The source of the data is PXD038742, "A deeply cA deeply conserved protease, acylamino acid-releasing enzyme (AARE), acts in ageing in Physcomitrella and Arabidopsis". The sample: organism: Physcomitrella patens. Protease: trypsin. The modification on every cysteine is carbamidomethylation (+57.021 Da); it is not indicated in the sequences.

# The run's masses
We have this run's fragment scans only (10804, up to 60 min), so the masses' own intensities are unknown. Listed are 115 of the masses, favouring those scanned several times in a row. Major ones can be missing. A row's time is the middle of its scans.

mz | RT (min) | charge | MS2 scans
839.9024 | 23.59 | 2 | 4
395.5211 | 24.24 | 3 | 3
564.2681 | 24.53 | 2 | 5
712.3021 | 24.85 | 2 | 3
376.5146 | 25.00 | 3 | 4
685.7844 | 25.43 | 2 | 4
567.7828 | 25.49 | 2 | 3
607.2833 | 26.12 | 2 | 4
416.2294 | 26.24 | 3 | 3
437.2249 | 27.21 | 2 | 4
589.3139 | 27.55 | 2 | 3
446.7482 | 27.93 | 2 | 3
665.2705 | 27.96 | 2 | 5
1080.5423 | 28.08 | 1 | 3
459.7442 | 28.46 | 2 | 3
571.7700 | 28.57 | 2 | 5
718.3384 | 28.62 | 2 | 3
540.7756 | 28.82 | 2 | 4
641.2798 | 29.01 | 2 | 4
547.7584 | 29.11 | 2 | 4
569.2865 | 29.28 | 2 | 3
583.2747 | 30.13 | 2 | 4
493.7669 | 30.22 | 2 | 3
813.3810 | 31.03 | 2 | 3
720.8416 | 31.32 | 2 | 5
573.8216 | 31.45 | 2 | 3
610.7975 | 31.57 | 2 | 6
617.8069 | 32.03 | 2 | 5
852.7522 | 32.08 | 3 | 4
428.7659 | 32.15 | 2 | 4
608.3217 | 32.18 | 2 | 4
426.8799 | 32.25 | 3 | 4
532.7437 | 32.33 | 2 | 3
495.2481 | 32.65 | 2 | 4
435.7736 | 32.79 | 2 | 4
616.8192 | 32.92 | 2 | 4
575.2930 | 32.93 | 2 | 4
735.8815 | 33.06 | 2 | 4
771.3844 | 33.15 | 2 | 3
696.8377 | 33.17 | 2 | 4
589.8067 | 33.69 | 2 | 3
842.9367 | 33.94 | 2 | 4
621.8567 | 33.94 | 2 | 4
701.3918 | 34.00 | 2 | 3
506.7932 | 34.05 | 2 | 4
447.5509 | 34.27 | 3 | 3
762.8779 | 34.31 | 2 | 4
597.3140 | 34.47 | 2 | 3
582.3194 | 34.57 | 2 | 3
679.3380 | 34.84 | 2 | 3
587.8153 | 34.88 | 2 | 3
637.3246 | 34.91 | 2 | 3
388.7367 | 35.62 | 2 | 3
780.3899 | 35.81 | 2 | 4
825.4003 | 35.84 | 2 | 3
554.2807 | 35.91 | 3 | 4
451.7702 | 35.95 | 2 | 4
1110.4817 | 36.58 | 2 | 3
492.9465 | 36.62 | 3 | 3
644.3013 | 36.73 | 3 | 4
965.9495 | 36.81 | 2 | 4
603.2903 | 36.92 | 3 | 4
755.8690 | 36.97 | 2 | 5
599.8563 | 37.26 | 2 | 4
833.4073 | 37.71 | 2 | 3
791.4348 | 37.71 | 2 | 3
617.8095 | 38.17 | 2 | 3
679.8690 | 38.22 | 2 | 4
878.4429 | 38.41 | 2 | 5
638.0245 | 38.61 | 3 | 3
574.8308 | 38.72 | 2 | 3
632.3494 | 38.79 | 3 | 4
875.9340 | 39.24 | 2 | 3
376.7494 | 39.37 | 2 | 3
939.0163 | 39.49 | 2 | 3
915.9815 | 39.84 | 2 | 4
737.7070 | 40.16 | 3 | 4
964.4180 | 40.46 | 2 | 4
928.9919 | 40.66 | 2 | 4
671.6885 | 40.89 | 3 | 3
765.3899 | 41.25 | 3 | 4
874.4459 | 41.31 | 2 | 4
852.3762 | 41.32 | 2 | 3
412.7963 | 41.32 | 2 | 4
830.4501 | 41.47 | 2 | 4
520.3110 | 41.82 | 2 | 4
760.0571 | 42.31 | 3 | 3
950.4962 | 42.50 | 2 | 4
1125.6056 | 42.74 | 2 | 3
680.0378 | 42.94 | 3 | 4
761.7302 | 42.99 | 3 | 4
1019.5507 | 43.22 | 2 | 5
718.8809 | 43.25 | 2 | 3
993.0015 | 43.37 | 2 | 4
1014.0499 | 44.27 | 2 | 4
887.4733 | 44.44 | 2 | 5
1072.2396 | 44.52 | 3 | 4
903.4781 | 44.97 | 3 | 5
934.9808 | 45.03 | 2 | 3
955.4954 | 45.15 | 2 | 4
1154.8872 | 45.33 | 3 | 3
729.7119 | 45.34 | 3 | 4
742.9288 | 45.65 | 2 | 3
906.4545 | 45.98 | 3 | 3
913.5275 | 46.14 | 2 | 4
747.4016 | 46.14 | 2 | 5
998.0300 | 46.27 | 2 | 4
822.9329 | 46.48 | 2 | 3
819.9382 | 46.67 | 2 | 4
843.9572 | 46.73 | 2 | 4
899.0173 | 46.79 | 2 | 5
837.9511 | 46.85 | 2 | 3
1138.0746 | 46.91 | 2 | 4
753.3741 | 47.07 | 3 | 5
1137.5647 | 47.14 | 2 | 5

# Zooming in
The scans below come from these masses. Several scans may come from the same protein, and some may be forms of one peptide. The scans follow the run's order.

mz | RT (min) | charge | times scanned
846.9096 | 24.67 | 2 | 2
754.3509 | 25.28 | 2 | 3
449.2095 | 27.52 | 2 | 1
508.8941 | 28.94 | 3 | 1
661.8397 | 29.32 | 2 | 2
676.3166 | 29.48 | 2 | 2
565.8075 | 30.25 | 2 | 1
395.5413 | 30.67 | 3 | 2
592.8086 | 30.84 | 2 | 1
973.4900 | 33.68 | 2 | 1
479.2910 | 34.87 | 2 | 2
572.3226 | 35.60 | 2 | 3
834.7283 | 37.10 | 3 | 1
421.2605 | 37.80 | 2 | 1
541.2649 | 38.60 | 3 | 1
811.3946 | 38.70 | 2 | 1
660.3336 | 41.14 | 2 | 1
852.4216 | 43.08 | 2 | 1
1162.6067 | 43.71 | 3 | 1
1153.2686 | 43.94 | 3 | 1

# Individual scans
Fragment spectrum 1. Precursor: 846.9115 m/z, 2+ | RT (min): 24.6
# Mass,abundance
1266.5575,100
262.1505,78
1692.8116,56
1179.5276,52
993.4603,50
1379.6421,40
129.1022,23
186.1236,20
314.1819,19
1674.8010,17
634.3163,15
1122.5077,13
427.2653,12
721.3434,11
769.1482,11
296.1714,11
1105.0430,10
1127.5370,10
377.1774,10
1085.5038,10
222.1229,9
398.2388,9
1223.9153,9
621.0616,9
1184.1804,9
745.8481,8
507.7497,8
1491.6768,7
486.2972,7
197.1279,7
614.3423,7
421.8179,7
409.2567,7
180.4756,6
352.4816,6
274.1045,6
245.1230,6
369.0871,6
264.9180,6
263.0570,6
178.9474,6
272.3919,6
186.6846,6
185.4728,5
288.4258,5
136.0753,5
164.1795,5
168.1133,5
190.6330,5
Peptide matches: {"GKQLSGEGNTSGTVDSR": "very strong"}
Peak identities: 262.1505 -> y(2)+, 377.1774 -> y(3)+, 634.3163 -> y(6)+, 721.3434 -> y(7)+, 993.4603 -> y(10)+, 1122.5077 -> y(11)+, 1179.5276 -> y(12)+, 1266.5575 -> y(13)+, 1379.6421 -> y(14)+, 186.1236 -> b(2)+, 314.1819 -> b(3)+, 427.2653 -> b(4)+, 245.1230 -> y(2)-NH3+, 168.1133 -> b(2)-H2O+, 296.1714 -> b(3)-H2O+, 409.2567 -> b(4)-H2O+, 1692.8116 -> precursor+, 274.1045 -> internal-SGE

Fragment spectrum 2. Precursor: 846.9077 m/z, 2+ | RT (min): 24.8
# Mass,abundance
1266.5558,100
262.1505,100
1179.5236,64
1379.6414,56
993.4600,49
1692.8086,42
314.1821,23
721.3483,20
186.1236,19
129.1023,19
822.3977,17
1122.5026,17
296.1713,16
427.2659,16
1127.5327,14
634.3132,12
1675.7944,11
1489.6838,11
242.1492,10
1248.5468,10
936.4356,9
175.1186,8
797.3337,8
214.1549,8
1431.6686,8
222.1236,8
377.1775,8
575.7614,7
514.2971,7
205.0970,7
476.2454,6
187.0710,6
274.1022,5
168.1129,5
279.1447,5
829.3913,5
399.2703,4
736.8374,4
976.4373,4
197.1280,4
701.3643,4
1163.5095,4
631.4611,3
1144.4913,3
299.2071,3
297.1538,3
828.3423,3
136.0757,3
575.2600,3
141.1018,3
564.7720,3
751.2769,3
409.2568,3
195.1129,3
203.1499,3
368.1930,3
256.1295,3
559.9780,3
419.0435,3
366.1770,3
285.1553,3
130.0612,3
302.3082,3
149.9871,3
The same precursor as scan 1 and at about the same time. Shared peaks include scan 1's y(3)+, y(6)+, y(7)+, y(10)+, y(11)+, y(12)+, y(13)+ and y(14)+.
Peptide matches: {"GKQLSGEGNTSGTVDSR": "very strong"}
Peak identities: 175.1186 -> y(1)+, 262.1505 -> y(2)+, 377.1775 -> y(3)+, 476.2454 -> y(4)+, 634.3132 -> y(6)+, 721.3483 -> y(7)+, 822.3977 -> y(8)+, 936.4356 -> y(9)+, 993.4600 -> y(10)+, 1122.5026 -> y(11)+, 1179.5236 -> y(12)+, 1266.5558 -> y(13)+, 1379.6414 -> y(14)+, 186.1236 -> b(2)+, 314.1821 -> b(3)+, 427.2659 -> b(4)+, 514.2971 -> b(5)+, 1431.6686 -> b(15)+, 976.4373 -> y(10)-NH3+, 1248.5468 -> y(13)-H2O+, 1489.6838 -> y(15)-H2O+, 168.1129 -> b(2)-H2O+, 296.1713 -> b(3)-H2O+, 297.1538 -> b(3)-NH3+, 409.2568 -> b(4)-H2O+, 399.2703 -> a(4)+, 1692.8086 -> precursor+, 187.0710 -> internal-GE, 214.1549 -> internal-QL-CO, 242.1492 -> internal-QL, 274.1022 -> internal-SGE

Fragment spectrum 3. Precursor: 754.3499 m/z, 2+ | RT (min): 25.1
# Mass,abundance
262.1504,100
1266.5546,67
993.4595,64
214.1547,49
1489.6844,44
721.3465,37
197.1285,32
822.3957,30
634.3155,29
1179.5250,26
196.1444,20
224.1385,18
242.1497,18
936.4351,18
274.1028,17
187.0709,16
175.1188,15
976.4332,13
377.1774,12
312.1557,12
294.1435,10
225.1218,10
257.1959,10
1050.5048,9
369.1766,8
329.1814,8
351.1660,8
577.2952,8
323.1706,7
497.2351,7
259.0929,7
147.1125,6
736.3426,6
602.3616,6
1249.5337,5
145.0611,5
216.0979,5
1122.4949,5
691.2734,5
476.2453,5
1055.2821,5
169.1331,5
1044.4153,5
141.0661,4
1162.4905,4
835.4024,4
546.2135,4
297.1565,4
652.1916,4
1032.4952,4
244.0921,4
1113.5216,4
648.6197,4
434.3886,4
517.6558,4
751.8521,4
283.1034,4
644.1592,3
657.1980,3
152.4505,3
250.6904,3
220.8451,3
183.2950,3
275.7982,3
Against scan 2, this peptide measures about 185.12 Da lighter. The peaks in common include scan 2's y(6)+, y(7)+, y(8)+, y(9)+, y(10)+, y(11)+, y(12)+ and y(13)+. Moved by the same mass: scan 2's b(4)+ to 242.1497 (b(2)+ here), b(5)+ to 329.1814 (b(3)+ here).
Peptide matches: {"QLSGEGNTSGTVDSR": "very strong"}
Peak identities: 175.1188 -> y(1)+, 262.1504 -> y(2)+, 377.1774 -> y(3)+, 476.2453 -> y(4)+, 577.2952 -> y(5)+, 634.3155 -> y(6)+, 721.3465 -> y(7)+, 822.3957 -> y(8)+, 936.4351 -> y(9)+, 993.4595 -> y(10)+, 497.2351 -> y(10)++, 1122.4949 -> y(11)+, 1179.5250 -> y(12)+, 1266.5546 -> y(13)+, 242.1497 -> b(2)+, 329.1814 -> b(3)+, 976.4332 -> y(10)-NH3+, 1162.4905 -> y(12)-NH3+, 1249.5337 -> y(13)-NH3+, 224.1385 -> b(2)-H2O+, 225.1218 -> b(2)-NH3+, 312.1557 -> b(3)-NH3+, 369.1766 -> b(4)-NH3+, 1113.5216 -> b(12)-H2O+, 214.1547 -> a(2)+, 145.0611 -> internal-SG, 187.0709 -> internal-GE, 216.0979 -> internal-NT, 244.0921 -> internal-GEG, 274.1028 -> internal-SGE

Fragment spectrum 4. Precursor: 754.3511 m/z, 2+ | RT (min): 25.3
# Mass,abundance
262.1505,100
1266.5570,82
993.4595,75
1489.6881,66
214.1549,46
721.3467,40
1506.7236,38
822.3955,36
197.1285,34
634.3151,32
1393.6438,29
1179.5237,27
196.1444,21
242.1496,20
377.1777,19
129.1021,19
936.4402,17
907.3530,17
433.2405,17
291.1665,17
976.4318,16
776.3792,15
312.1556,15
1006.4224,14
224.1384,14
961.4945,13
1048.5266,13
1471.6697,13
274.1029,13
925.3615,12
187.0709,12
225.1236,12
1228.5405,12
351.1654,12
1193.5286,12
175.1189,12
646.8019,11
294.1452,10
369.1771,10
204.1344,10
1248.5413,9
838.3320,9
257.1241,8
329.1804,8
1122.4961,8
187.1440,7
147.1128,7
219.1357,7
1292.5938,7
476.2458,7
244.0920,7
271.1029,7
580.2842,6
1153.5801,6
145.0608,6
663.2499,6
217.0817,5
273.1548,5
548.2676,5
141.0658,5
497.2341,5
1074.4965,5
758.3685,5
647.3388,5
The same precursor as scan 3 and at about the same time. The peaks in common include that scan's y(7)+, y(8)+, y(9)+, y(10)+, y(10)++, y(11)+, y(12)+ and y(13)+.
Peptide matches: {"QLSGEGNTSGTVDSR": "very strong"}
Peak identities: 175.1189 -> y(1)+, 262.1505 -> y(2)+, 377.1777 -> y(3)+, 476.2458 -> y(4)+, 634.3151 -> y(6)+, 721.3467 -> y(7)+, 822.3955 -> y(8)+, 936.4402 -> y(9)+, 993.4595 -> y(10)+, 497.2341 -> y(10)++, 1122.4961 -> y(11)+, 1179.5237 -> y(12)+, 1266.5570 -> y(13)+, 242.1496 -> b(2)+, 329.1804 -> b(3)+, 976.4318 -> y(10)-NH3+, 1248.5413 -> y(13)-H2O+, 224.1384 -> b(2)-H2O+, 225.1236 -> b(2)-NH3+, 312.1556 -> b(3)-NH3+, 369.1771 -> b(4)-NH3+, 1228.5405 -> b(13)-H2O+, 214.1549 -> a(2)+, 145.0608 -> internal-SG, 187.0709 -> internal-GE, 244.0920 -> internal-GEG, 274.1029 -> internal-SGE

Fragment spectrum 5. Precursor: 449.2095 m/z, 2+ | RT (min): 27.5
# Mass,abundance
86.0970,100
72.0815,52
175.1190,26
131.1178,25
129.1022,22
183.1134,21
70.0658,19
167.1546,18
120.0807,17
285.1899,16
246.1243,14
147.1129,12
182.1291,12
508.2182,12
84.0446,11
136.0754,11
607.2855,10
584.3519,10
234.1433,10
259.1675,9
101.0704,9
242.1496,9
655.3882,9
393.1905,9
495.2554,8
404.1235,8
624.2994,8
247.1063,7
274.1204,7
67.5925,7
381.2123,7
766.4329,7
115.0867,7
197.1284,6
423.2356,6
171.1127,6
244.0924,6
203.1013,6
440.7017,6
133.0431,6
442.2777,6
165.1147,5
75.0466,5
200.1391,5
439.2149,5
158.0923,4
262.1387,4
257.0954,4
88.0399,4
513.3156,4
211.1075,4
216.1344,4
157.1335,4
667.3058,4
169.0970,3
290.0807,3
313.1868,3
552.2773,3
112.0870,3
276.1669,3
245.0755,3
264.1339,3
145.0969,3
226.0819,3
Peptide matches: {"LCENFSK": "very strong"}
Peak identities: 147.1129 -> y(1)+, 234.1433 -> y(2)+, 381.2123 -> y(3)+, 495.2554 -> y(4)+, 624.2994 -> y(5)+, 274.1204 -> b(2)+, 129.1022 -> y(1)-H2O+, 216.1344 -> y(2)-H2O+, 246.1243 -> a(2)+, 440.7017 -> precursor-NH3++, 404.1235 -> internal-CEN, 84.0446 -> Imm-E-H2O, 86.0970 -> Imm-L/I, 120.0807 -> Imm-F, 133.0431 -> Imm-C(cam)
Likely interfering peptide: AAVAAAPAVR/2 at m/z 448.77, with 175.1190 -> y(1)+, 242.1496 -> b(3)+, 313.1868 -> b(4)+, 442.2777 -> y(4)+, 513.3156 -> y(5)+, 584.3519 -> y(6)+, 655.3882 -> y(7)+

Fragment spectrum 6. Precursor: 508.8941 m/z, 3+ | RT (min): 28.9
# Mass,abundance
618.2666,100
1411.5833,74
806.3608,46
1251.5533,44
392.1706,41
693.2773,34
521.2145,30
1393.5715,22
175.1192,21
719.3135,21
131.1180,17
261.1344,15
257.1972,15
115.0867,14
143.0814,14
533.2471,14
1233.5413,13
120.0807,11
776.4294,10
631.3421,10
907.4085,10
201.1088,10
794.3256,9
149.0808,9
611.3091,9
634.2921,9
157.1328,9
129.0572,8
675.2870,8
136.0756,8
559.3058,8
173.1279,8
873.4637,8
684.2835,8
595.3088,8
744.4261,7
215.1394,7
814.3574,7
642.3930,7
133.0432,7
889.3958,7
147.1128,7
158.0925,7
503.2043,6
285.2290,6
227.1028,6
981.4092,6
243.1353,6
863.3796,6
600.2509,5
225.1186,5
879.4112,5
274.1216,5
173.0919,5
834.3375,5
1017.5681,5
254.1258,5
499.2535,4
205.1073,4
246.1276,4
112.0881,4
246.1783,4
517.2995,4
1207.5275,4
Peptide matches: {"LCNRFDTPEGCR": "very strong"}
Peak identities: 175.1192 -> y(1)+, 392.1706 -> y(3)+, 521.2145 -> y(4)+, 618.2666 -> y(5)+, 719.3135 -> y(6)+, 834.3375 -> y(7)+, 981.4092 -> y(8)+, 1251.5533 -> y(10)+, 1411.5833 -> y(11)+, 274.1216 -> b(2)+, 806.3608 -> b(6)+, 907.4085 -> b(7)+, 158.0925 -> y(1)-NH3+, 503.2043 -> y(4)-H2O+, 600.2509 -> y(5)-H2O+, 1233.5413 -> y(10)-H2O+, 1393.5715 -> y(11)-H2O+, 889.3958 -> b(7)-H2O+, 246.1276 -> a(2)+, 879.4112 -> a(7)+, 227.1028 -> internal-PE, 533.2471 -> internal-NRFD, 112.0881 -> Imm-R-NH3, 120.0807 -> Imm-F, 133.0432 -> Imm-C(cam)
Likely interfering peptide: AAELNAAEVK/2 at m/z 508.28, with 143.0814 -> b(2)+, 147.1128 -> y(1)+, 499.2535 -> b(5)+, 517.2995 -> y(5)+, 631.3421 -> y(6)+, 744.4261 -> y(7)+, 873.4637 -> y(8)+

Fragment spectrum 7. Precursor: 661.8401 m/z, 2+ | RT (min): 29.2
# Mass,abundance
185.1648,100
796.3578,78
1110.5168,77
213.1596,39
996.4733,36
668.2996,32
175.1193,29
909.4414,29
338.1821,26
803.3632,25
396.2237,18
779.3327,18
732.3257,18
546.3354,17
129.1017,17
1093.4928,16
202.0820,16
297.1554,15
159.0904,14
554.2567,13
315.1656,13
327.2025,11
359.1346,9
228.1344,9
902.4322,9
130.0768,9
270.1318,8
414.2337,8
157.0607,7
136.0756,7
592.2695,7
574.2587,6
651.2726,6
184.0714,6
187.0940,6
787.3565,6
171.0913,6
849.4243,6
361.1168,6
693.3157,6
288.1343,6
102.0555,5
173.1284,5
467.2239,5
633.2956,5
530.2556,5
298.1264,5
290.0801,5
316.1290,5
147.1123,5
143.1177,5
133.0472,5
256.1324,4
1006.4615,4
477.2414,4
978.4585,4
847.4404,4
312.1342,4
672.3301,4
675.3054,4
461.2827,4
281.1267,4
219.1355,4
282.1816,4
Peptide matches: {"VINSIQNSEYR": "very strong"}
Peak identities: 175.1193 -> y(1)+, 338.1821 -> y(2)+, 467.2239 -> y(3)+, 554.2567 -> y(4)+, 668.2996 -> y(5)+, 796.3578 -> y(6)+, 909.4414 -> y(7)+, 996.4733 -> y(8)+, 1110.5168 -> y(9)+, 213.1596 -> b(2)+, 327.2025 -> b(3)+, 414.2337 -> b(4)+, 651.2726 -> y(5)-NH3+, 779.3327 -> y(6)-NH3+, 978.4585 -> y(8)-H2O+, 1093.4928 -> y(9)-NH3+, 396.2237 -> b(4)-H2O+, 185.1648 -> a(2)+, 184.0714 -> internal-NS-H2O, 202.0820 -> internal-NS, 228.1344 -> internal-IN, 297.1554 -> internal-INS-H2O, 315.1656 -> internal-INS, 102.0555 -> Imm-E, 136.0756 -> Imm-Y

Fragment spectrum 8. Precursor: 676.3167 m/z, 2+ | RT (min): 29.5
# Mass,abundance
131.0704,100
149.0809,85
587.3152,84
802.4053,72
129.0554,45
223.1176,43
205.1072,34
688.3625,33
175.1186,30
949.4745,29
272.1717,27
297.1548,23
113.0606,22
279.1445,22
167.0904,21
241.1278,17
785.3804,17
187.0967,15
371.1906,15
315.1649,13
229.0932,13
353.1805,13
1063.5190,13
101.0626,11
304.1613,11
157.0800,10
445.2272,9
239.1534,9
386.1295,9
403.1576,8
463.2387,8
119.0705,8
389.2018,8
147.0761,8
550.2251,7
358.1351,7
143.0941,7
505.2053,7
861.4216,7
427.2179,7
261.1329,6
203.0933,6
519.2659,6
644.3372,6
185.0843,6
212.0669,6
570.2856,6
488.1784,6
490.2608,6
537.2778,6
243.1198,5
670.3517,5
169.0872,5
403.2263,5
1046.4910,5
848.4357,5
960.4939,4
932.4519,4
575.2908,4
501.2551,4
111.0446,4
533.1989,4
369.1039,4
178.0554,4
Peptide matches: {"SSNNFNTPSVER": "very strong"}
Peak identities: 175.1186 -> y(1)+, 304.1613 -> y(2)+, 403.2263 -> y(3)+, 490.2608 -> y(4)+, 587.3152 -> y(5)+, 688.3625 -> y(6)+, 802.4053 -> y(7)+, 949.4745 -> y(8)+, 1063.5190 -> y(9)+, 403.1576 -> b(4)+, 550.2251 -> b(5)+, 570.2856 -> y(5)-NH3+, 670.3517 -> y(6)-H2O+, 785.3804 -> y(7)-NH3+, 932.4519 -> y(8)-NH3+, 1046.4910 -> y(9)-NH3+, 386.1295 -> b(4)-NH3+, 533.1989 -> b(5)-NH3+, 147.0761 -> a(2)+

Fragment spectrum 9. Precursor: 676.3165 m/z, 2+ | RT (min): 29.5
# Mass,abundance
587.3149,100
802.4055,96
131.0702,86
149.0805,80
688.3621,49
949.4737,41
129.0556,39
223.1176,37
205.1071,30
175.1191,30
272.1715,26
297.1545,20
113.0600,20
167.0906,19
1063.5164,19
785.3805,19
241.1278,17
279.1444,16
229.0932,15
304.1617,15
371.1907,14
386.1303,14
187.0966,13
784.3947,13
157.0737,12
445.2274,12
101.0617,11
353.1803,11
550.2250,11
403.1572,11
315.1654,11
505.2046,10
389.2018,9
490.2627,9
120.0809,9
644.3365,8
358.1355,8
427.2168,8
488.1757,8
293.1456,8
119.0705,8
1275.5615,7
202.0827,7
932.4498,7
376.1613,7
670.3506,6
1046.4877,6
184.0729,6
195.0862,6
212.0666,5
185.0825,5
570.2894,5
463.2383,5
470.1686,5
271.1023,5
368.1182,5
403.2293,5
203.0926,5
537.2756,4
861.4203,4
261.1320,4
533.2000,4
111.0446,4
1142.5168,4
Same precursor as scan 8 and at about the same time. Recurring here: scan 8's y(2)+, y(3)+, y(4)+, y(5)+, y(6)+, y(7)+, y(8)+ and y(9)+.
Peptide matches: {"SSNNFNTPSVER": "very strong"}
Peak identities: 175.1191 -> y(1)+, 304.1617 -> y(2)+, 403.2293 -> y(3)+, 490.2627 -> y(4)+, 587.3149 -> y(5)+, 688.3621 -> y(6)+, 802.4055 -> y(7)+, 949.4737 -> y(8)+, 1063.5164 -> y(9)+, 403.1572 -> b(4)+, 550.2250 -> b(5)+, 570.2894 -> y(5)-NH3+, 670.3506 -> y(6)-H2O+, 784.3947 -> y(7)-H2O+, 785.3805 -> y(7)-NH3+, 932.4498 -> y(8)-NH3+, 1046.4877 -> y(9)-NH3+, 271.1023 -> b(3)-H2O+, 386.1303 -> b(4)-NH3+, 533.2000 -> b(5)-NH3+, 184.0729 -> internal-SN-H2O, 202.0827 -> internal-SN, 229.0932 -> internal-NN, 376.1613 -> internal-NNF, 120.0809 -> Imm-F

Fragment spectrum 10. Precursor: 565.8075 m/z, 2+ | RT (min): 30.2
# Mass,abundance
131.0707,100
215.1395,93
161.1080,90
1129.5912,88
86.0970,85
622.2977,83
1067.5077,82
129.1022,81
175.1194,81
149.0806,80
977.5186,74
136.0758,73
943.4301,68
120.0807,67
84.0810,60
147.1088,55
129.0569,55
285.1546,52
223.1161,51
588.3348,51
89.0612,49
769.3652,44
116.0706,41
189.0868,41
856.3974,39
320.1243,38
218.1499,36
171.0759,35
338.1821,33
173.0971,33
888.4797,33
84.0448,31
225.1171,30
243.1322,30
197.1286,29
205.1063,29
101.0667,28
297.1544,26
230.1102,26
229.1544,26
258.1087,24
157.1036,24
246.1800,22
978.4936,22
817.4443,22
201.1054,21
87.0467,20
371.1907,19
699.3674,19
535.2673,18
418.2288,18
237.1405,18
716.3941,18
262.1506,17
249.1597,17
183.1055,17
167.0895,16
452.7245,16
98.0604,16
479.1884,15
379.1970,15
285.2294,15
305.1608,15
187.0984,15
Peptide matches: {"ELATQVAAEAK": "strong"}
Peak identities: 218.1499 -> y(2)+, 418.2288 -> y(4)+, 588.3348 -> y(6)+, 716.3941 -> y(7)+, 817.4443 -> y(8)+, 888.4797 -> y(9)+, 243.1322 -> b(2)+, 129.1022 -> y(1)-H2O+, 699.3674 -> y(7)-NH3+, 215.1395 -> a(2)+, 84.0448 -> Imm-E-H2O, 84.0810 -> Imm-K-NH3, 86.0970 -> Imm-L/I
Likely interfering peptide: STSSFSCLSR/2 at m/z 566.26, with 175.1194 -> y(1)+, 189.0868 -> b(2)+, 262.1506 -> y(2)+, 535.2673 -> y(4)+, 622.2977 -> y(5)+, 769.3652 -> y(6)+, 856.3974 -> y(7)+, 943.4301 -> y(8)+

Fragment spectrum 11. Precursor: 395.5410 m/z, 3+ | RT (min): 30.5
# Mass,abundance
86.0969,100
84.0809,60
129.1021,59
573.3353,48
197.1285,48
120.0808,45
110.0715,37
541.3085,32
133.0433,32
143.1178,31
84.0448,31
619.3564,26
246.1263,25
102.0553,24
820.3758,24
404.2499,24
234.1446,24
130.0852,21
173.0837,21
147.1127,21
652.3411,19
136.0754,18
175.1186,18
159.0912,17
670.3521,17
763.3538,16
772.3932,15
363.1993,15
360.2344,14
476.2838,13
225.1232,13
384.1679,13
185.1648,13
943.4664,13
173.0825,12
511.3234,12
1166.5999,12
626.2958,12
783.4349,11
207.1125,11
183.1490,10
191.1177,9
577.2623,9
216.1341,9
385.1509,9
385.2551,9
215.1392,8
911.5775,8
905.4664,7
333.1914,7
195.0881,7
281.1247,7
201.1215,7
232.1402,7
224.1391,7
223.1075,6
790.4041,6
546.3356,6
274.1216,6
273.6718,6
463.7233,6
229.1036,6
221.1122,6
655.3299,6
Peptide matches: {"QLCLEHGISK": "very strong"}
Peak identities: 147.1127 -> y(1)+, 234.1446 -> y(2)+, 404.2499 -> y(4)+, 541.3085 -> y(5)+, 670.3521 -> y(6)+, 783.4349 -> y(7)+, 943.4664 -> y(8)+, 129.1021 -> y(1)-H2O+, 130.0852 -> y(1)-NH3+, 216.1341 -> y(2)-H2O+, 652.3411 -> y(6)-H2O+, 463.7233 -> y(8)-NH3++, 224.1391 -> b(2)-H2O+, 225.1232 -> b(2)-NH3+, 384.1679 -> b(3)-H2O+, 385.1509 -> b(3)-NH3+, 626.2958 -> b(5)-H2O+, 763.3538 -> b(6)-H2O+, 820.3758 -> b(7)-H2O+, 84.0448 -> Imm-E-H2O, 84.0809 -> Imm-K-NH3, 86.0969 -> Imm-L/I, 102.0553 -> Imm-E, 110.0715 -> Imm-H, 133.0433 -> Imm-C(cam)

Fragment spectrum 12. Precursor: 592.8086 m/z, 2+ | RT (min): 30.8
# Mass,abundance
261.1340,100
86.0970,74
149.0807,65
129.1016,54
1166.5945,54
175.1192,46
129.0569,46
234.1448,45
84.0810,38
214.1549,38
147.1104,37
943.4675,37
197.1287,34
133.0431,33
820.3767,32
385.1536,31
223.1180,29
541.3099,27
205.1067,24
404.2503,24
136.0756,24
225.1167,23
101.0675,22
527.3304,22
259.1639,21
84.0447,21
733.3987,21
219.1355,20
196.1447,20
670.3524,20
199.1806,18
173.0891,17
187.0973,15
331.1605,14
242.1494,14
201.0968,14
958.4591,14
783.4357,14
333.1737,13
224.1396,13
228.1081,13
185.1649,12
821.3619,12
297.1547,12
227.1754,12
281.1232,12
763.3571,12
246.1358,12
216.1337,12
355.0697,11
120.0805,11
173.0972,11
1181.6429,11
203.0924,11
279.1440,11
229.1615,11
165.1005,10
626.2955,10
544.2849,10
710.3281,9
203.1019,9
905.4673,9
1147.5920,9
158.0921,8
The same neutral mass as scan 11, in a different charge state and at about the same time. Shared peaks include scan 11's y(1)+, y(2)+, y(4)+, y(5)+, y(6)+, y(7)+ and y(8)+.
Peptide matches: {"QLCLEHGISK": "very strong"}
Peak identities: 147.1104 -> y(1)+, 234.1448 -> y(2)+, 404.2503 -> y(4)+, 541.3099 -> y(5)+, 670.3524 -> y(6)+, 783.4357 -> y(7)+, 943.4675 -> y(8)+, 242.1494 -> b(2)+, 129.1016 -> y(1)-H2O+, 216.1337 -> y(2)-H2O+, 224.1396 -> b(2)-H2O+, 385.1536 -> b(3)-NH3+, 626.2955 -> b(5)-H2O+, 763.3571 -> b(6)-H2O+, 820.3767 -> b(7)-H2O+, 821.3619 -> b(7)-NH3+, 214.1549 -> a(2)+, 84.0447 -> Imm-E-H2O, 84.0810 -> Imm-K-NH3, 86.0970 -> Imm-L/I, 133.0431 -> Imm-C(cam)

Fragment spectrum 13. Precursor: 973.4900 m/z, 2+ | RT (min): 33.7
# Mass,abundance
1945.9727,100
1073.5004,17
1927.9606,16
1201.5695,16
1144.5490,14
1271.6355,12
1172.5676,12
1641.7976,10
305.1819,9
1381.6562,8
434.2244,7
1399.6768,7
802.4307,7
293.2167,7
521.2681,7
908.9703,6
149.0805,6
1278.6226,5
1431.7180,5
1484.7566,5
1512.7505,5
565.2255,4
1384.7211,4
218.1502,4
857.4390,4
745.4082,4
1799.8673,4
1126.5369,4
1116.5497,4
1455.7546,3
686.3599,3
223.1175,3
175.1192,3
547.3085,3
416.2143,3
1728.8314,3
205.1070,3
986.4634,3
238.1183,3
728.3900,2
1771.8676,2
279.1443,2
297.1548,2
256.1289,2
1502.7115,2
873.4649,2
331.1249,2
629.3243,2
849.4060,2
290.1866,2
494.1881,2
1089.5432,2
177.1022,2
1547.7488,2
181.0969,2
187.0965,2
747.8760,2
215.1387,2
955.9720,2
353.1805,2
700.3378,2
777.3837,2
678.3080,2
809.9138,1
Peptide matches: {"EIRESIEDTAGPTIESAK": "very strong"}
Peak identities: 218.1502 -> y(2)+, 305.1819 -> y(3)+, 434.2244 -> y(4)+, 547.3085 -> y(5)+, 745.4082 -> y(7)+, 802.4307 -> y(8)+, 873.4649 -> y(9)+, 1089.5432 -> y(11)+, 1547.7488 -> y(15)+, 908.9703 -> y(17)++, 728.3900 -> b(6)+, 857.4390 -> b(7)+, 1144.5490 -> b(10)+, 1201.5695 -> b(11)+, 1399.6768 -> b(13)+, 700.3378 -> b(13)++, 1512.7505 -> b(14)+, 1641.7976 -> b(15)+, 1728.8314 -> b(16)+, 1799.8673 -> b(17)+, 416.2143 -> y(4)-H2O+, 1126.5369 -> b(10)-H2O+, 1381.6562 -> b(13)-H2O+, 747.8760 -> b(14)-H2O++, 215.1387 -> a(2)+, 1116.5497 -> a(10)+, 1484.7566 -> a(14)+, 1771.8676 -> a(17)+, 1945.9727 -> precursor+, 238.1183 -> internal-GPT-H2O, 256.1289 -> internal-GPT

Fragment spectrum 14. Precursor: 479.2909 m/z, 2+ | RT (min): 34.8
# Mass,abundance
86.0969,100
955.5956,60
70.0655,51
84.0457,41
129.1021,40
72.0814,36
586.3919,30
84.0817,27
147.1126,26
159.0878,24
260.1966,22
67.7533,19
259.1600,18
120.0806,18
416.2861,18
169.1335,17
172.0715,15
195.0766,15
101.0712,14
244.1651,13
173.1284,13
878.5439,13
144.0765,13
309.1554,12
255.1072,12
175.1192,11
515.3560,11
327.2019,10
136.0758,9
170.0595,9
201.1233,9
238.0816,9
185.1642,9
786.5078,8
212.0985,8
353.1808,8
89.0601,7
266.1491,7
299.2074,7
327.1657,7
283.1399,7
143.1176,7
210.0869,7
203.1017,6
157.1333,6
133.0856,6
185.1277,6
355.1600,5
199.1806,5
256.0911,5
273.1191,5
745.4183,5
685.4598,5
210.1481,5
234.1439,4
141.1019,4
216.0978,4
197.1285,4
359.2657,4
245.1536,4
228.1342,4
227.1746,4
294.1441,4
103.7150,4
Peptide matches: {"VGLTGNGVLK": "weak", "KLQDGGVIK": "very weak"}
The fragments do not clearly separate these candidates.
Peak identities under the best match: 147.1126 -> y(1)+, 260.1966 -> y(2)+, 359.2657 -> y(3)+, 416.2861 -> y(4)+, 129.1021 -> a(2)+, 255.1072 -> internal-TGN-H2O, 273.1191 -> internal-TGN, 72.0814 -> Imm-V, 84.0817 -> Imm-K-NH3, 86.0969 -> Imm-L/I

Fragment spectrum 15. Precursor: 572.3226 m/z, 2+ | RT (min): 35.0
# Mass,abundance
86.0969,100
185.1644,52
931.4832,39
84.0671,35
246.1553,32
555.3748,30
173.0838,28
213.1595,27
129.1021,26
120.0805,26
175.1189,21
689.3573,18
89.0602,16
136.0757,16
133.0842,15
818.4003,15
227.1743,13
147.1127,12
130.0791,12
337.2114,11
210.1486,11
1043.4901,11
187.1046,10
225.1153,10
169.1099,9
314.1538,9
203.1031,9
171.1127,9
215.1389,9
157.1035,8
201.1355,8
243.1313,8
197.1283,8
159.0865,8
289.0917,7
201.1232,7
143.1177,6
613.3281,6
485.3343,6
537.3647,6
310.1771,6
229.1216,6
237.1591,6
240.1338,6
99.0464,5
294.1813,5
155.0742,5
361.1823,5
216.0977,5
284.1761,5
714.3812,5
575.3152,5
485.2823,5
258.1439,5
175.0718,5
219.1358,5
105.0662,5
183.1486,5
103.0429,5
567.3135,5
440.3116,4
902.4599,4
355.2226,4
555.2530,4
Peptide matches: {"IVLENTLDAR": "very strong"}
Peak identities: 175.1189 -> y(1)+, 246.1553 -> y(2)+, 361.1823 -> y(3)+, 575.3152 -> y(5)+, 689.3573 -> y(6)+, 818.4003 -> y(7)+, 931.4832 -> y(8)+, 213.1595 -> b(2)+, 185.1644 -> a(2)+, 86.0969 -> Imm-L/I

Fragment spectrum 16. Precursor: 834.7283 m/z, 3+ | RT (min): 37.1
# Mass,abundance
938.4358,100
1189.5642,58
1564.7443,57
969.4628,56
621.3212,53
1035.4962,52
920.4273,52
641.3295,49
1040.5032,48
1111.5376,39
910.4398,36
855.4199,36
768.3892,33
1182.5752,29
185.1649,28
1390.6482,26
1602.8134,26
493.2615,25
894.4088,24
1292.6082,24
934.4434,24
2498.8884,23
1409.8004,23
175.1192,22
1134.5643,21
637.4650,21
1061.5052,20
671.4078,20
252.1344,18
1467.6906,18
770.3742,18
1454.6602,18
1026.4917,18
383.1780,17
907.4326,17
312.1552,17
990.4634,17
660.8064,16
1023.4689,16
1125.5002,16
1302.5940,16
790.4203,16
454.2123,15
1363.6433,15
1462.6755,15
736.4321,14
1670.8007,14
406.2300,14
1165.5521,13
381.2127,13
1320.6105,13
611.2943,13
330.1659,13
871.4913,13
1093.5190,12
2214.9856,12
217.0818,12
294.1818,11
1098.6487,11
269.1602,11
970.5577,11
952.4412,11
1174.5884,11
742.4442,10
Peptide matches: {"FGSYREPTPPGMAAANSFGASSTAK": "very strong"}
Peak identities: 406.2300 -> y(4)+, 493.2615 -> y(5)+, 621.3212 -> y(7)+, 768.3892 -> y(8)+, 855.4199 -> y(9)+, 969.4628 -> y(10)+, 1040.5032 -> y(11)+, 1111.5376 -> y(12)+, 1182.5752 -> y(13)+, 1467.6906 -> y(16)+, 1564.7443 -> y(17)+, 611.2943 -> b(5)+, 938.4358 -> b(8)+, 1035.4962 -> b(9)+, 1189.5642 -> b(11)+, 1320.6105 -> b(12)+, 660.8064 -> b(12)++, 1462.6755 -> b(14)+, 952.4412 -> y(10)-NH3+, 1023.4689 -> y(11)-NH3+, 1093.5190 -> y(12)-H2O+, 1165.5521 -> y(13)-NH3+, 920.4273 -> b(8)-H2O+, 1302.5940 -> b(12)-H2O+, 910.4398 -> a(8)+, 1292.6082 -> a(12)+, 252.1344 -> internal-PPG, 383.1780 -> internal-PPGM, 454.2123 -> internal-PPGMA

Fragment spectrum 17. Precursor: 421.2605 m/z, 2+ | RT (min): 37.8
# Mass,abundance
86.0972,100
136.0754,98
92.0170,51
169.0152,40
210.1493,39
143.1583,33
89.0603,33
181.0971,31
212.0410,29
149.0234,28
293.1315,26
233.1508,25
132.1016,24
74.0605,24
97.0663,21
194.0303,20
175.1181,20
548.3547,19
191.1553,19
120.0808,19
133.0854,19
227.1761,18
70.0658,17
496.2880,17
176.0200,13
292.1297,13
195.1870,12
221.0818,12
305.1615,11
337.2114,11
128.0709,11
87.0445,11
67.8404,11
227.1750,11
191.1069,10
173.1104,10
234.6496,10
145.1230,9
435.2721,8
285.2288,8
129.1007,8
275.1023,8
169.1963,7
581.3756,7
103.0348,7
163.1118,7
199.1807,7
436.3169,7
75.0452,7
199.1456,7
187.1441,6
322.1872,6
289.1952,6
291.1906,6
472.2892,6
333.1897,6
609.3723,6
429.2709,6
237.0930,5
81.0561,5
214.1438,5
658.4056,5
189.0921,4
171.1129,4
Peptide matches: {"PREIITL": "very weak"}
Peak identities: 132.1016 -> y(1)+, 233.1508 -> y(2)+, 496.2880 -> b(4)+, 609.3723 -> b(5)+, 581.3756 -> a(5)+, 70.0658 -> Imm-P, 74.0605 -> Imm-T, 86.0972 -> Imm-L/I

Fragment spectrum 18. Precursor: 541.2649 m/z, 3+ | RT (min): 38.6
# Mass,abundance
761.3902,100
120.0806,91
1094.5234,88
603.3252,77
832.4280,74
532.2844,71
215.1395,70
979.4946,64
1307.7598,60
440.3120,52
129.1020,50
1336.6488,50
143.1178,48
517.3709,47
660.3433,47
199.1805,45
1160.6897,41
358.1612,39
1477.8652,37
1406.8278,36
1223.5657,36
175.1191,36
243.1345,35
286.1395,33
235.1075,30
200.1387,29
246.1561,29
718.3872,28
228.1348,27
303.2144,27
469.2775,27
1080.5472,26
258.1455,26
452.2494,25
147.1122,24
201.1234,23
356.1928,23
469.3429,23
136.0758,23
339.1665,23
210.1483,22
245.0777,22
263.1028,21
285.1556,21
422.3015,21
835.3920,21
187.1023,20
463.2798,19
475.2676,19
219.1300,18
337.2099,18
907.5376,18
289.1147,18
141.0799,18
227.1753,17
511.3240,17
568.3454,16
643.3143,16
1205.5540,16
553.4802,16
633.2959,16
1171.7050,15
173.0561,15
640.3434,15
Peptide matches: {"DGILEDFATQGGDRK": "very strong"}
Peak identities: 147.1122 -> y(1)+, 303.2144 -> y(2)+, 475.2676 -> y(4)+, 532.2844 -> y(5)+, 660.3433 -> y(6)+, 761.3902 -> y(7)+, 832.4280 -> y(8)+, 979.4946 -> y(9)+, 1094.5234 -> y(10)+, 1223.5657 -> y(11)+, 1336.6488 -> y(12)+, 173.0561 -> b(2)+, 286.1395 -> b(3)+, 129.1020 -> y(1)-H2O+, 643.3143 -> y(6)-NH3+, 1205.5540 -> y(11)-H2O+, 258.1455 -> a(3)+, 358.1612 -> internal-LED, 120.0806 -> Imm-F

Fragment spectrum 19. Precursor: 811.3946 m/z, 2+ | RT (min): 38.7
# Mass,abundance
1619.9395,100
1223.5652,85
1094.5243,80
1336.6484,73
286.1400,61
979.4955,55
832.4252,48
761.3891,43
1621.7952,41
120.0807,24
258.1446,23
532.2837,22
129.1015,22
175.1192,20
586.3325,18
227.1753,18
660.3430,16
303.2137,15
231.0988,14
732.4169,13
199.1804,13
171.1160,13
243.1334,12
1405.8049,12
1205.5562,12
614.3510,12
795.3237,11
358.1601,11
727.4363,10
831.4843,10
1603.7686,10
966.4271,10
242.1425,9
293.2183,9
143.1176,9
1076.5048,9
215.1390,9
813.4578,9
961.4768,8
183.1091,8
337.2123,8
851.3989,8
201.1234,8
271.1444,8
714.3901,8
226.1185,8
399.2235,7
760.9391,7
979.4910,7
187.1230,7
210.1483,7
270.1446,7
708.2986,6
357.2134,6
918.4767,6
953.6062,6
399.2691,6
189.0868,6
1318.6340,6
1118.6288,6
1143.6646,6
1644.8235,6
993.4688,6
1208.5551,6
Same neutral mass as scan 18, at another charge and at about the same time. The peaks in common include that scan's y(5)+, y(6)+, y(7)+, y(8)+, y(9)+, y(10)+, y(11)+ and y(12)+.
Peptide matches: {"DGILEDFATQGGDRK": "very strong"}
Peak identities: 303.2137 -> y(2)+, 532.2837 -> y(5)+, 660.3430 -> y(6)+, 761.3891 -> y(7)+, 832.4252 -> y(8)+, 979.4955 -> y(9)+, 1094.5243 -> y(10)+, 1223.5652 -> y(11)+, 1336.6484 -> y(12)+, 286.1400 -> b(3)+, 399.2235 -> b(4)+, 129.1015 -> y(1)-H2O+, 961.4768 -> y(9)-H2O+, 1076.5048 -> y(10)-H2O+, 1205.5562 -> y(11)-H2O+, 1318.6340 -> y(12)-H2O+, 258.1446 -> a(3)+, 199.1804 -> internal-IL-CO, 215.1390 -> internal-LE-CO, 227.1753 -> internal-IL, 243.1334 -> internal-LE, 358.1601 -> internal-LED, 120.0807 -> Imm-F

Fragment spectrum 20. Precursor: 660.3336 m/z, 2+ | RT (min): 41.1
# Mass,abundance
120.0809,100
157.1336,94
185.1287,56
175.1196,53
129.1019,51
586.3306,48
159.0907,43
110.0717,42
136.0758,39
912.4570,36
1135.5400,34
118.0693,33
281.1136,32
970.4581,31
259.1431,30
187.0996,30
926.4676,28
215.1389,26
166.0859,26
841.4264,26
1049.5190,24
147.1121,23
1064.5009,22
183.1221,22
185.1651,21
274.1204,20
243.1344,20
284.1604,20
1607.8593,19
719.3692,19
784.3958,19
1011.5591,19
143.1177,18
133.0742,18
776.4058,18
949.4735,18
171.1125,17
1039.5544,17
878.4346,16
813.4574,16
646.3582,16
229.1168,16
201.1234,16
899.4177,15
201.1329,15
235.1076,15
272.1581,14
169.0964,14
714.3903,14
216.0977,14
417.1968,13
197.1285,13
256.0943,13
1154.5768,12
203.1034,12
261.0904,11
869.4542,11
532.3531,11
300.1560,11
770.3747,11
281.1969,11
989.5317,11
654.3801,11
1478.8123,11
Peptide matches: {"ALADAAREAGLDF": "very strong"}
Peak identities: 166.0859 -> y(1)+, 281.1136 -> y(2)+, 878.4346 -> y(8)+, 949.4735 -> y(9)+, 1064.5009 -> y(10)+, 1135.5400 -> y(11)+, 185.1287 -> b(2)+, 869.4542 -> b(9)+, 926.4676 -> b(10)+, 1039.5544 -> b(11)+, 1154.5768 -> b(12)+, 157.1336 -> a(2)+, 1011.5591 -> a(11)+, 300.1560 -> internal-LAD, 120.0809 -> Imm-F

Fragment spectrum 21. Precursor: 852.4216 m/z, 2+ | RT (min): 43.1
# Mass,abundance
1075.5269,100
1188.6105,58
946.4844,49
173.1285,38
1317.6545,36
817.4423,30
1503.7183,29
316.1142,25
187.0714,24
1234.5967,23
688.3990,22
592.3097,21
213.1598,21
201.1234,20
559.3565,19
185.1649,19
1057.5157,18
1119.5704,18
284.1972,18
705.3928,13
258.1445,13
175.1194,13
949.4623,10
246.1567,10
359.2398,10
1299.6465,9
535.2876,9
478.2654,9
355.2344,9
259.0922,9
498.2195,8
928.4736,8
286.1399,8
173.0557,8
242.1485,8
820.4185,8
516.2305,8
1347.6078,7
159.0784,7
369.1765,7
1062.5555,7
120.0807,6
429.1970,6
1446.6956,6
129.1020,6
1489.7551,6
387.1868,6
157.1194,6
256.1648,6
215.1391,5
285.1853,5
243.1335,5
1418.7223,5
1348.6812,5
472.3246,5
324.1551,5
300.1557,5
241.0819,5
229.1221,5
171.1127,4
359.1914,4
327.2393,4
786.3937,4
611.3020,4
Peptide matches: {"SLGEEIEEEESLLAR": "very strong"}
Peak identities: 175.1194 -> y(1)+, 246.1567 -> y(2)+, 359.2398 -> y(3)+, 472.3246 -> y(4)+, 559.3565 -> y(5)+, 688.3990 -> y(6)+, 817.4423 -> y(7)+, 946.4844 -> y(8)+, 1075.5269 -> y(9)+, 1188.6105 -> y(10)+, 1317.6545 -> y(11)+, 1446.6956 -> y(12)+, 1503.7183 -> y(13)+, 201.1234 -> b(2)+, 258.1445 -> b(3)+, 387.1868 -> b(4)+, 516.2305 -> b(5)+, 928.4736 -> y(8)-H2O+, 1057.5157 -> y(9)-H2O+, 1299.6465 -> y(11)-H2O+, 369.1765 -> b(4)-H2O+, 498.2195 -> b(5)-H2O+, 611.3020 -> b(6)-H2O+, 173.1285 -> a(2)+, 359.1914 -> a(4)+, 159.0784 -> internal-GE-CO, 171.1127 -> internal-LG, 187.0714 -> internal-GE, 215.1391 -> internal-EI-CO, 241.0819 -> internal-EE-H2O, 243.1335 -> internal-EI, 259.0922 -> internal-EE, 300.1557 -> internal-LGE, 316.1142 -> internal-GEE, 429.1970 -> internal-LGEE
Likely interfering peptide: LVAAIDGLEDIGGPSFK/2 at m/z 851.46, with 213.1598 -> b(2)+, 284.1972 -> b(3)+, 355.2344 -> b(4)+, 478.2654 -> y(4)+, 535.2876 -> y(5)+, 592.3097 -> y(6)+, 705.3928 -> y(7)+, 820.4185 -> y(8)+, 949.4623 -> y(9)+, 1119.5704 -> y(11)+, 1234.5967 -> y(12)+, 1418.7223 -> y(14)+, 1489.7551 -> y(15)+

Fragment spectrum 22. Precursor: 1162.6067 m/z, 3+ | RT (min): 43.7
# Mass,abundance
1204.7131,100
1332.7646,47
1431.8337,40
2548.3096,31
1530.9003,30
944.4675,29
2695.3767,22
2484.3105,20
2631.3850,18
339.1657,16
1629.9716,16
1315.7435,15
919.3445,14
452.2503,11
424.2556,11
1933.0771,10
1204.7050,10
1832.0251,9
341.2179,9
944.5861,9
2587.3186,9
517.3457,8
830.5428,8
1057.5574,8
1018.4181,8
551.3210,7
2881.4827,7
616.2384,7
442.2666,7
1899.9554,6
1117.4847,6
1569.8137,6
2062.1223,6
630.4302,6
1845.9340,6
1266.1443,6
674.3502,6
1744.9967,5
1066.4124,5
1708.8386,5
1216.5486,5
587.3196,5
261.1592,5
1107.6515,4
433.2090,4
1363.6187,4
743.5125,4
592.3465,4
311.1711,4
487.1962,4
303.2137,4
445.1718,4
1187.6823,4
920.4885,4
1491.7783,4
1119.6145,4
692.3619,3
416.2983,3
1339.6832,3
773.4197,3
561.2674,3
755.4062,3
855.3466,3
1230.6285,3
Peptide matches: {"LVQTYSVFPNQM[Oxidation]ETSDVVVQPYNSLLTLKR": "very strong"}
Peak identities: 303.2137 -> y(2)+, 416.2983 -> y(3)+, 517.3457 -> y(4)+, 630.4302 -> y(5)+, 743.5125 -> y(6)+, 830.5428 -> y(7)+, 944.5861 -> y(8)+, 1107.6515 -> y(9)+, 1204.7050 -> y(10)+, 1332.7646 -> y(11)+, 1431.8337 -> y(12)+, 1530.9003 -> y(13)+, 1629.9716 -> y(14)+, 1744.9967 -> y(15)+, 1832.0251 -> y(16)+, 1933.0771 -> y(17)+, 2062.1223 -> y(18)+, 2548.3096 -> y(22)+, 2695.3767 -> y(23)+, 2881.4827 -> y(25)+, 341.2179 -> b(3)+, 442.2666 -> b(4)+, 692.3619 -> b(6)+, 1187.6823 -> y(10)-NH3+, 1315.7435 -> y(11)-NH3+, 2484.3105 -> y(22)-CH4SO+, 1266.1443 -> y(22)-NH3++, 2631.3850 -> y(23)-CH4SO+, 1339.6832 -> y(23)-NH3++, 424.2556 -> b(4)-H2O+, 587.3196 -> b(5)-H2O+, 674.3502 -> b(6)-H2O+, 773.4197 -> b(7)-H2O+, 920.4885 -> b(8)-H2O+, 487.1962 -> internal-PNQM[Oxidation], 616.2384 -> internal-PNQM[Oxidation]E

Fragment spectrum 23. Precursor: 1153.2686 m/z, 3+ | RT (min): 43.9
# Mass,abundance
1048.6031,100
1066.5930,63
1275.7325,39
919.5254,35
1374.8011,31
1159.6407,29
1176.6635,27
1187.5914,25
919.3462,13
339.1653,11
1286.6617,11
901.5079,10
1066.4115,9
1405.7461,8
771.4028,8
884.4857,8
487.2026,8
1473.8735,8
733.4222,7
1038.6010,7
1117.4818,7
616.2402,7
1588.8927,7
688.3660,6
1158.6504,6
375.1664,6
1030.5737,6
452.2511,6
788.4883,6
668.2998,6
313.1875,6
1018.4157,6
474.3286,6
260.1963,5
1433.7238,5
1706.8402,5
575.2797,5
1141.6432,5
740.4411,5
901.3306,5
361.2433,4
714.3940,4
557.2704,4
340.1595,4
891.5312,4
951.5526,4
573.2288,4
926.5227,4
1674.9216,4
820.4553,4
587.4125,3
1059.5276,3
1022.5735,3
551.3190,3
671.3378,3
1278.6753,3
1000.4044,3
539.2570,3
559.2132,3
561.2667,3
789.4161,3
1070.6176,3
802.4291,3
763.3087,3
Peptide matches: {"KLVQTYSVFPNQM[Oxidation]ETSDVVVQPYNSLLTLK": "very strong"}
Peak identities: 260.1963 -> y(2)+, 361.2433 -> y(3)+, 474.3286 -> y(4)+, 587.4125 -> y(5)+, 788.4883 -> y(7)+, 951.5526 -> y(8)+, 1048.6031 -> y(9)+, 1176.6635 -> y(10)+, 1275.7325 -> y(11)+, 1374.8011 -> y(12)+, 1473.8735 -> y(13)+, 1588.8927 -> y(14)+, 733.4222 -> b(6)+, 820.4553 -> b(7)+, 919.5254 -> b(8)+, 1066.5930 -> b(9)+, 1405.7461 -> b(12)+, 1158.6504 -> y(10)-H2O+, 1159.6407 -> y(10)-NH3+, 1187.5914 -> y(21)-H2O++, 901.5079 -> b(8)-H2O+, 891.5312 -> a(8)+, 1038.6010 -> a(9)+, 340.1595 -> internal-PNQ, 375.1664 -> internal-PYN, 575.2797 -> internal-PYNSL, 616.2402 -> internal-PNQM[Oxidation]E, 688.3660 -> internal-PYNSLL

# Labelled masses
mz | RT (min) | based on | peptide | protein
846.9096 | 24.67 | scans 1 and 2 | GKQLSGEGNTSGTVDSR | a variant or close relative of TUBG1
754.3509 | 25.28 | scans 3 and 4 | QLSGEGNTSGTVDSR | a variant or close relative of TUBG1
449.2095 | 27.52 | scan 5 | LCENFSK | C3H1-type domain-containing protein (A0A7I4BQ12)
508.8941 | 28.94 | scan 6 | LCNRFDTPEGCR | C3H1-type domain-containing protein (A0A7I4BQ12)
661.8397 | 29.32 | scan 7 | VINSIQNSEYR | TUBG1
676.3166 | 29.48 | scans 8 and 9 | SSNNFNTPSVER | C3H1-type domain-containing protein (A0A7I4BQ12)
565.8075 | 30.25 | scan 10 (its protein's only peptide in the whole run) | ELATQVAAEAK | ATP-dependent RNA helicase (A0A2K1IRH4) (rests on one peptide)
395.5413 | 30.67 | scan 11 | QLCLEHGISK | TUBG1
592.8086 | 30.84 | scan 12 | QLCLEHGISK | TUBG1
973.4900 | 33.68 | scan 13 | EIRESIEDTAGPTIESAK | Large ribosomal subunit protein uL18c (A0A2K1JTI0)
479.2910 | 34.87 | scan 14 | VGLTGNGVLK (uncertain) | -
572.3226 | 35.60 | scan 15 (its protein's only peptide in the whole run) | IVLENTLDAR | Uncharacterized protein (A0A7I4F4F4) (rests on one peptide)
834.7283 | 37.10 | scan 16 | FGSYREPTPPGMAAANSFGASSTAK | C3H1-type domain-containing protein (A0A7I4BQ12)
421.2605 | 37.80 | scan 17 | PREIITL (only a guess) | TUBG1, if the peptide is right
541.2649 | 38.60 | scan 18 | DGILEDFATQGGDRK | TUBG1
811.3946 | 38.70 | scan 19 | DGILEDFATQGGDRK | TUBG1
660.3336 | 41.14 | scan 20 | ALADAAREAGLDF | Large ribosomal subunit protein uL18c (A0A2K1JTI0)
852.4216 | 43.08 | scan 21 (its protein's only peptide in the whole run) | SLGEEIEEEESLLAR | PORR domain-containing protein (A0A2K1J1V6) (rests on one peptide)
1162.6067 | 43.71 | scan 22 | LVQTYSVFPNQM[Oxidation]ETSDVVVQPYNSLLTLKR | TUBG1
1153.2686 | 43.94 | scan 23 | KLVQTYSVFPNQM[Oxidation]ETSDVVVQPYNSLLTLK | TUBG1

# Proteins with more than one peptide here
- Scans 1, 2, 3, 4, 7, 11, 12, 18, 19, 22 and 23: 7 peptides of Tubulin gamma chain (TUBG1, Q9XFG3, Physcomitrium patens) or of its close relatives. Scan 17 may belong here too.
- Scans 5, 6, 8, 9 and 16: 4 peptides of C3H1-type domain-containing protein (A0A7I4BQ12, Physcomitrium patens). These scans cover residues 139-150, 167-178, 228-252 and 339-345 of its 369 residues.
- Scans 13 and 20: 2 peptides of Large ribosomal subunit protein uL18c (LOC112288294, A0A2K1JTI0, Physcomitrium patens). These scans cover residues 118-135 and 168-180 of its 180 residues.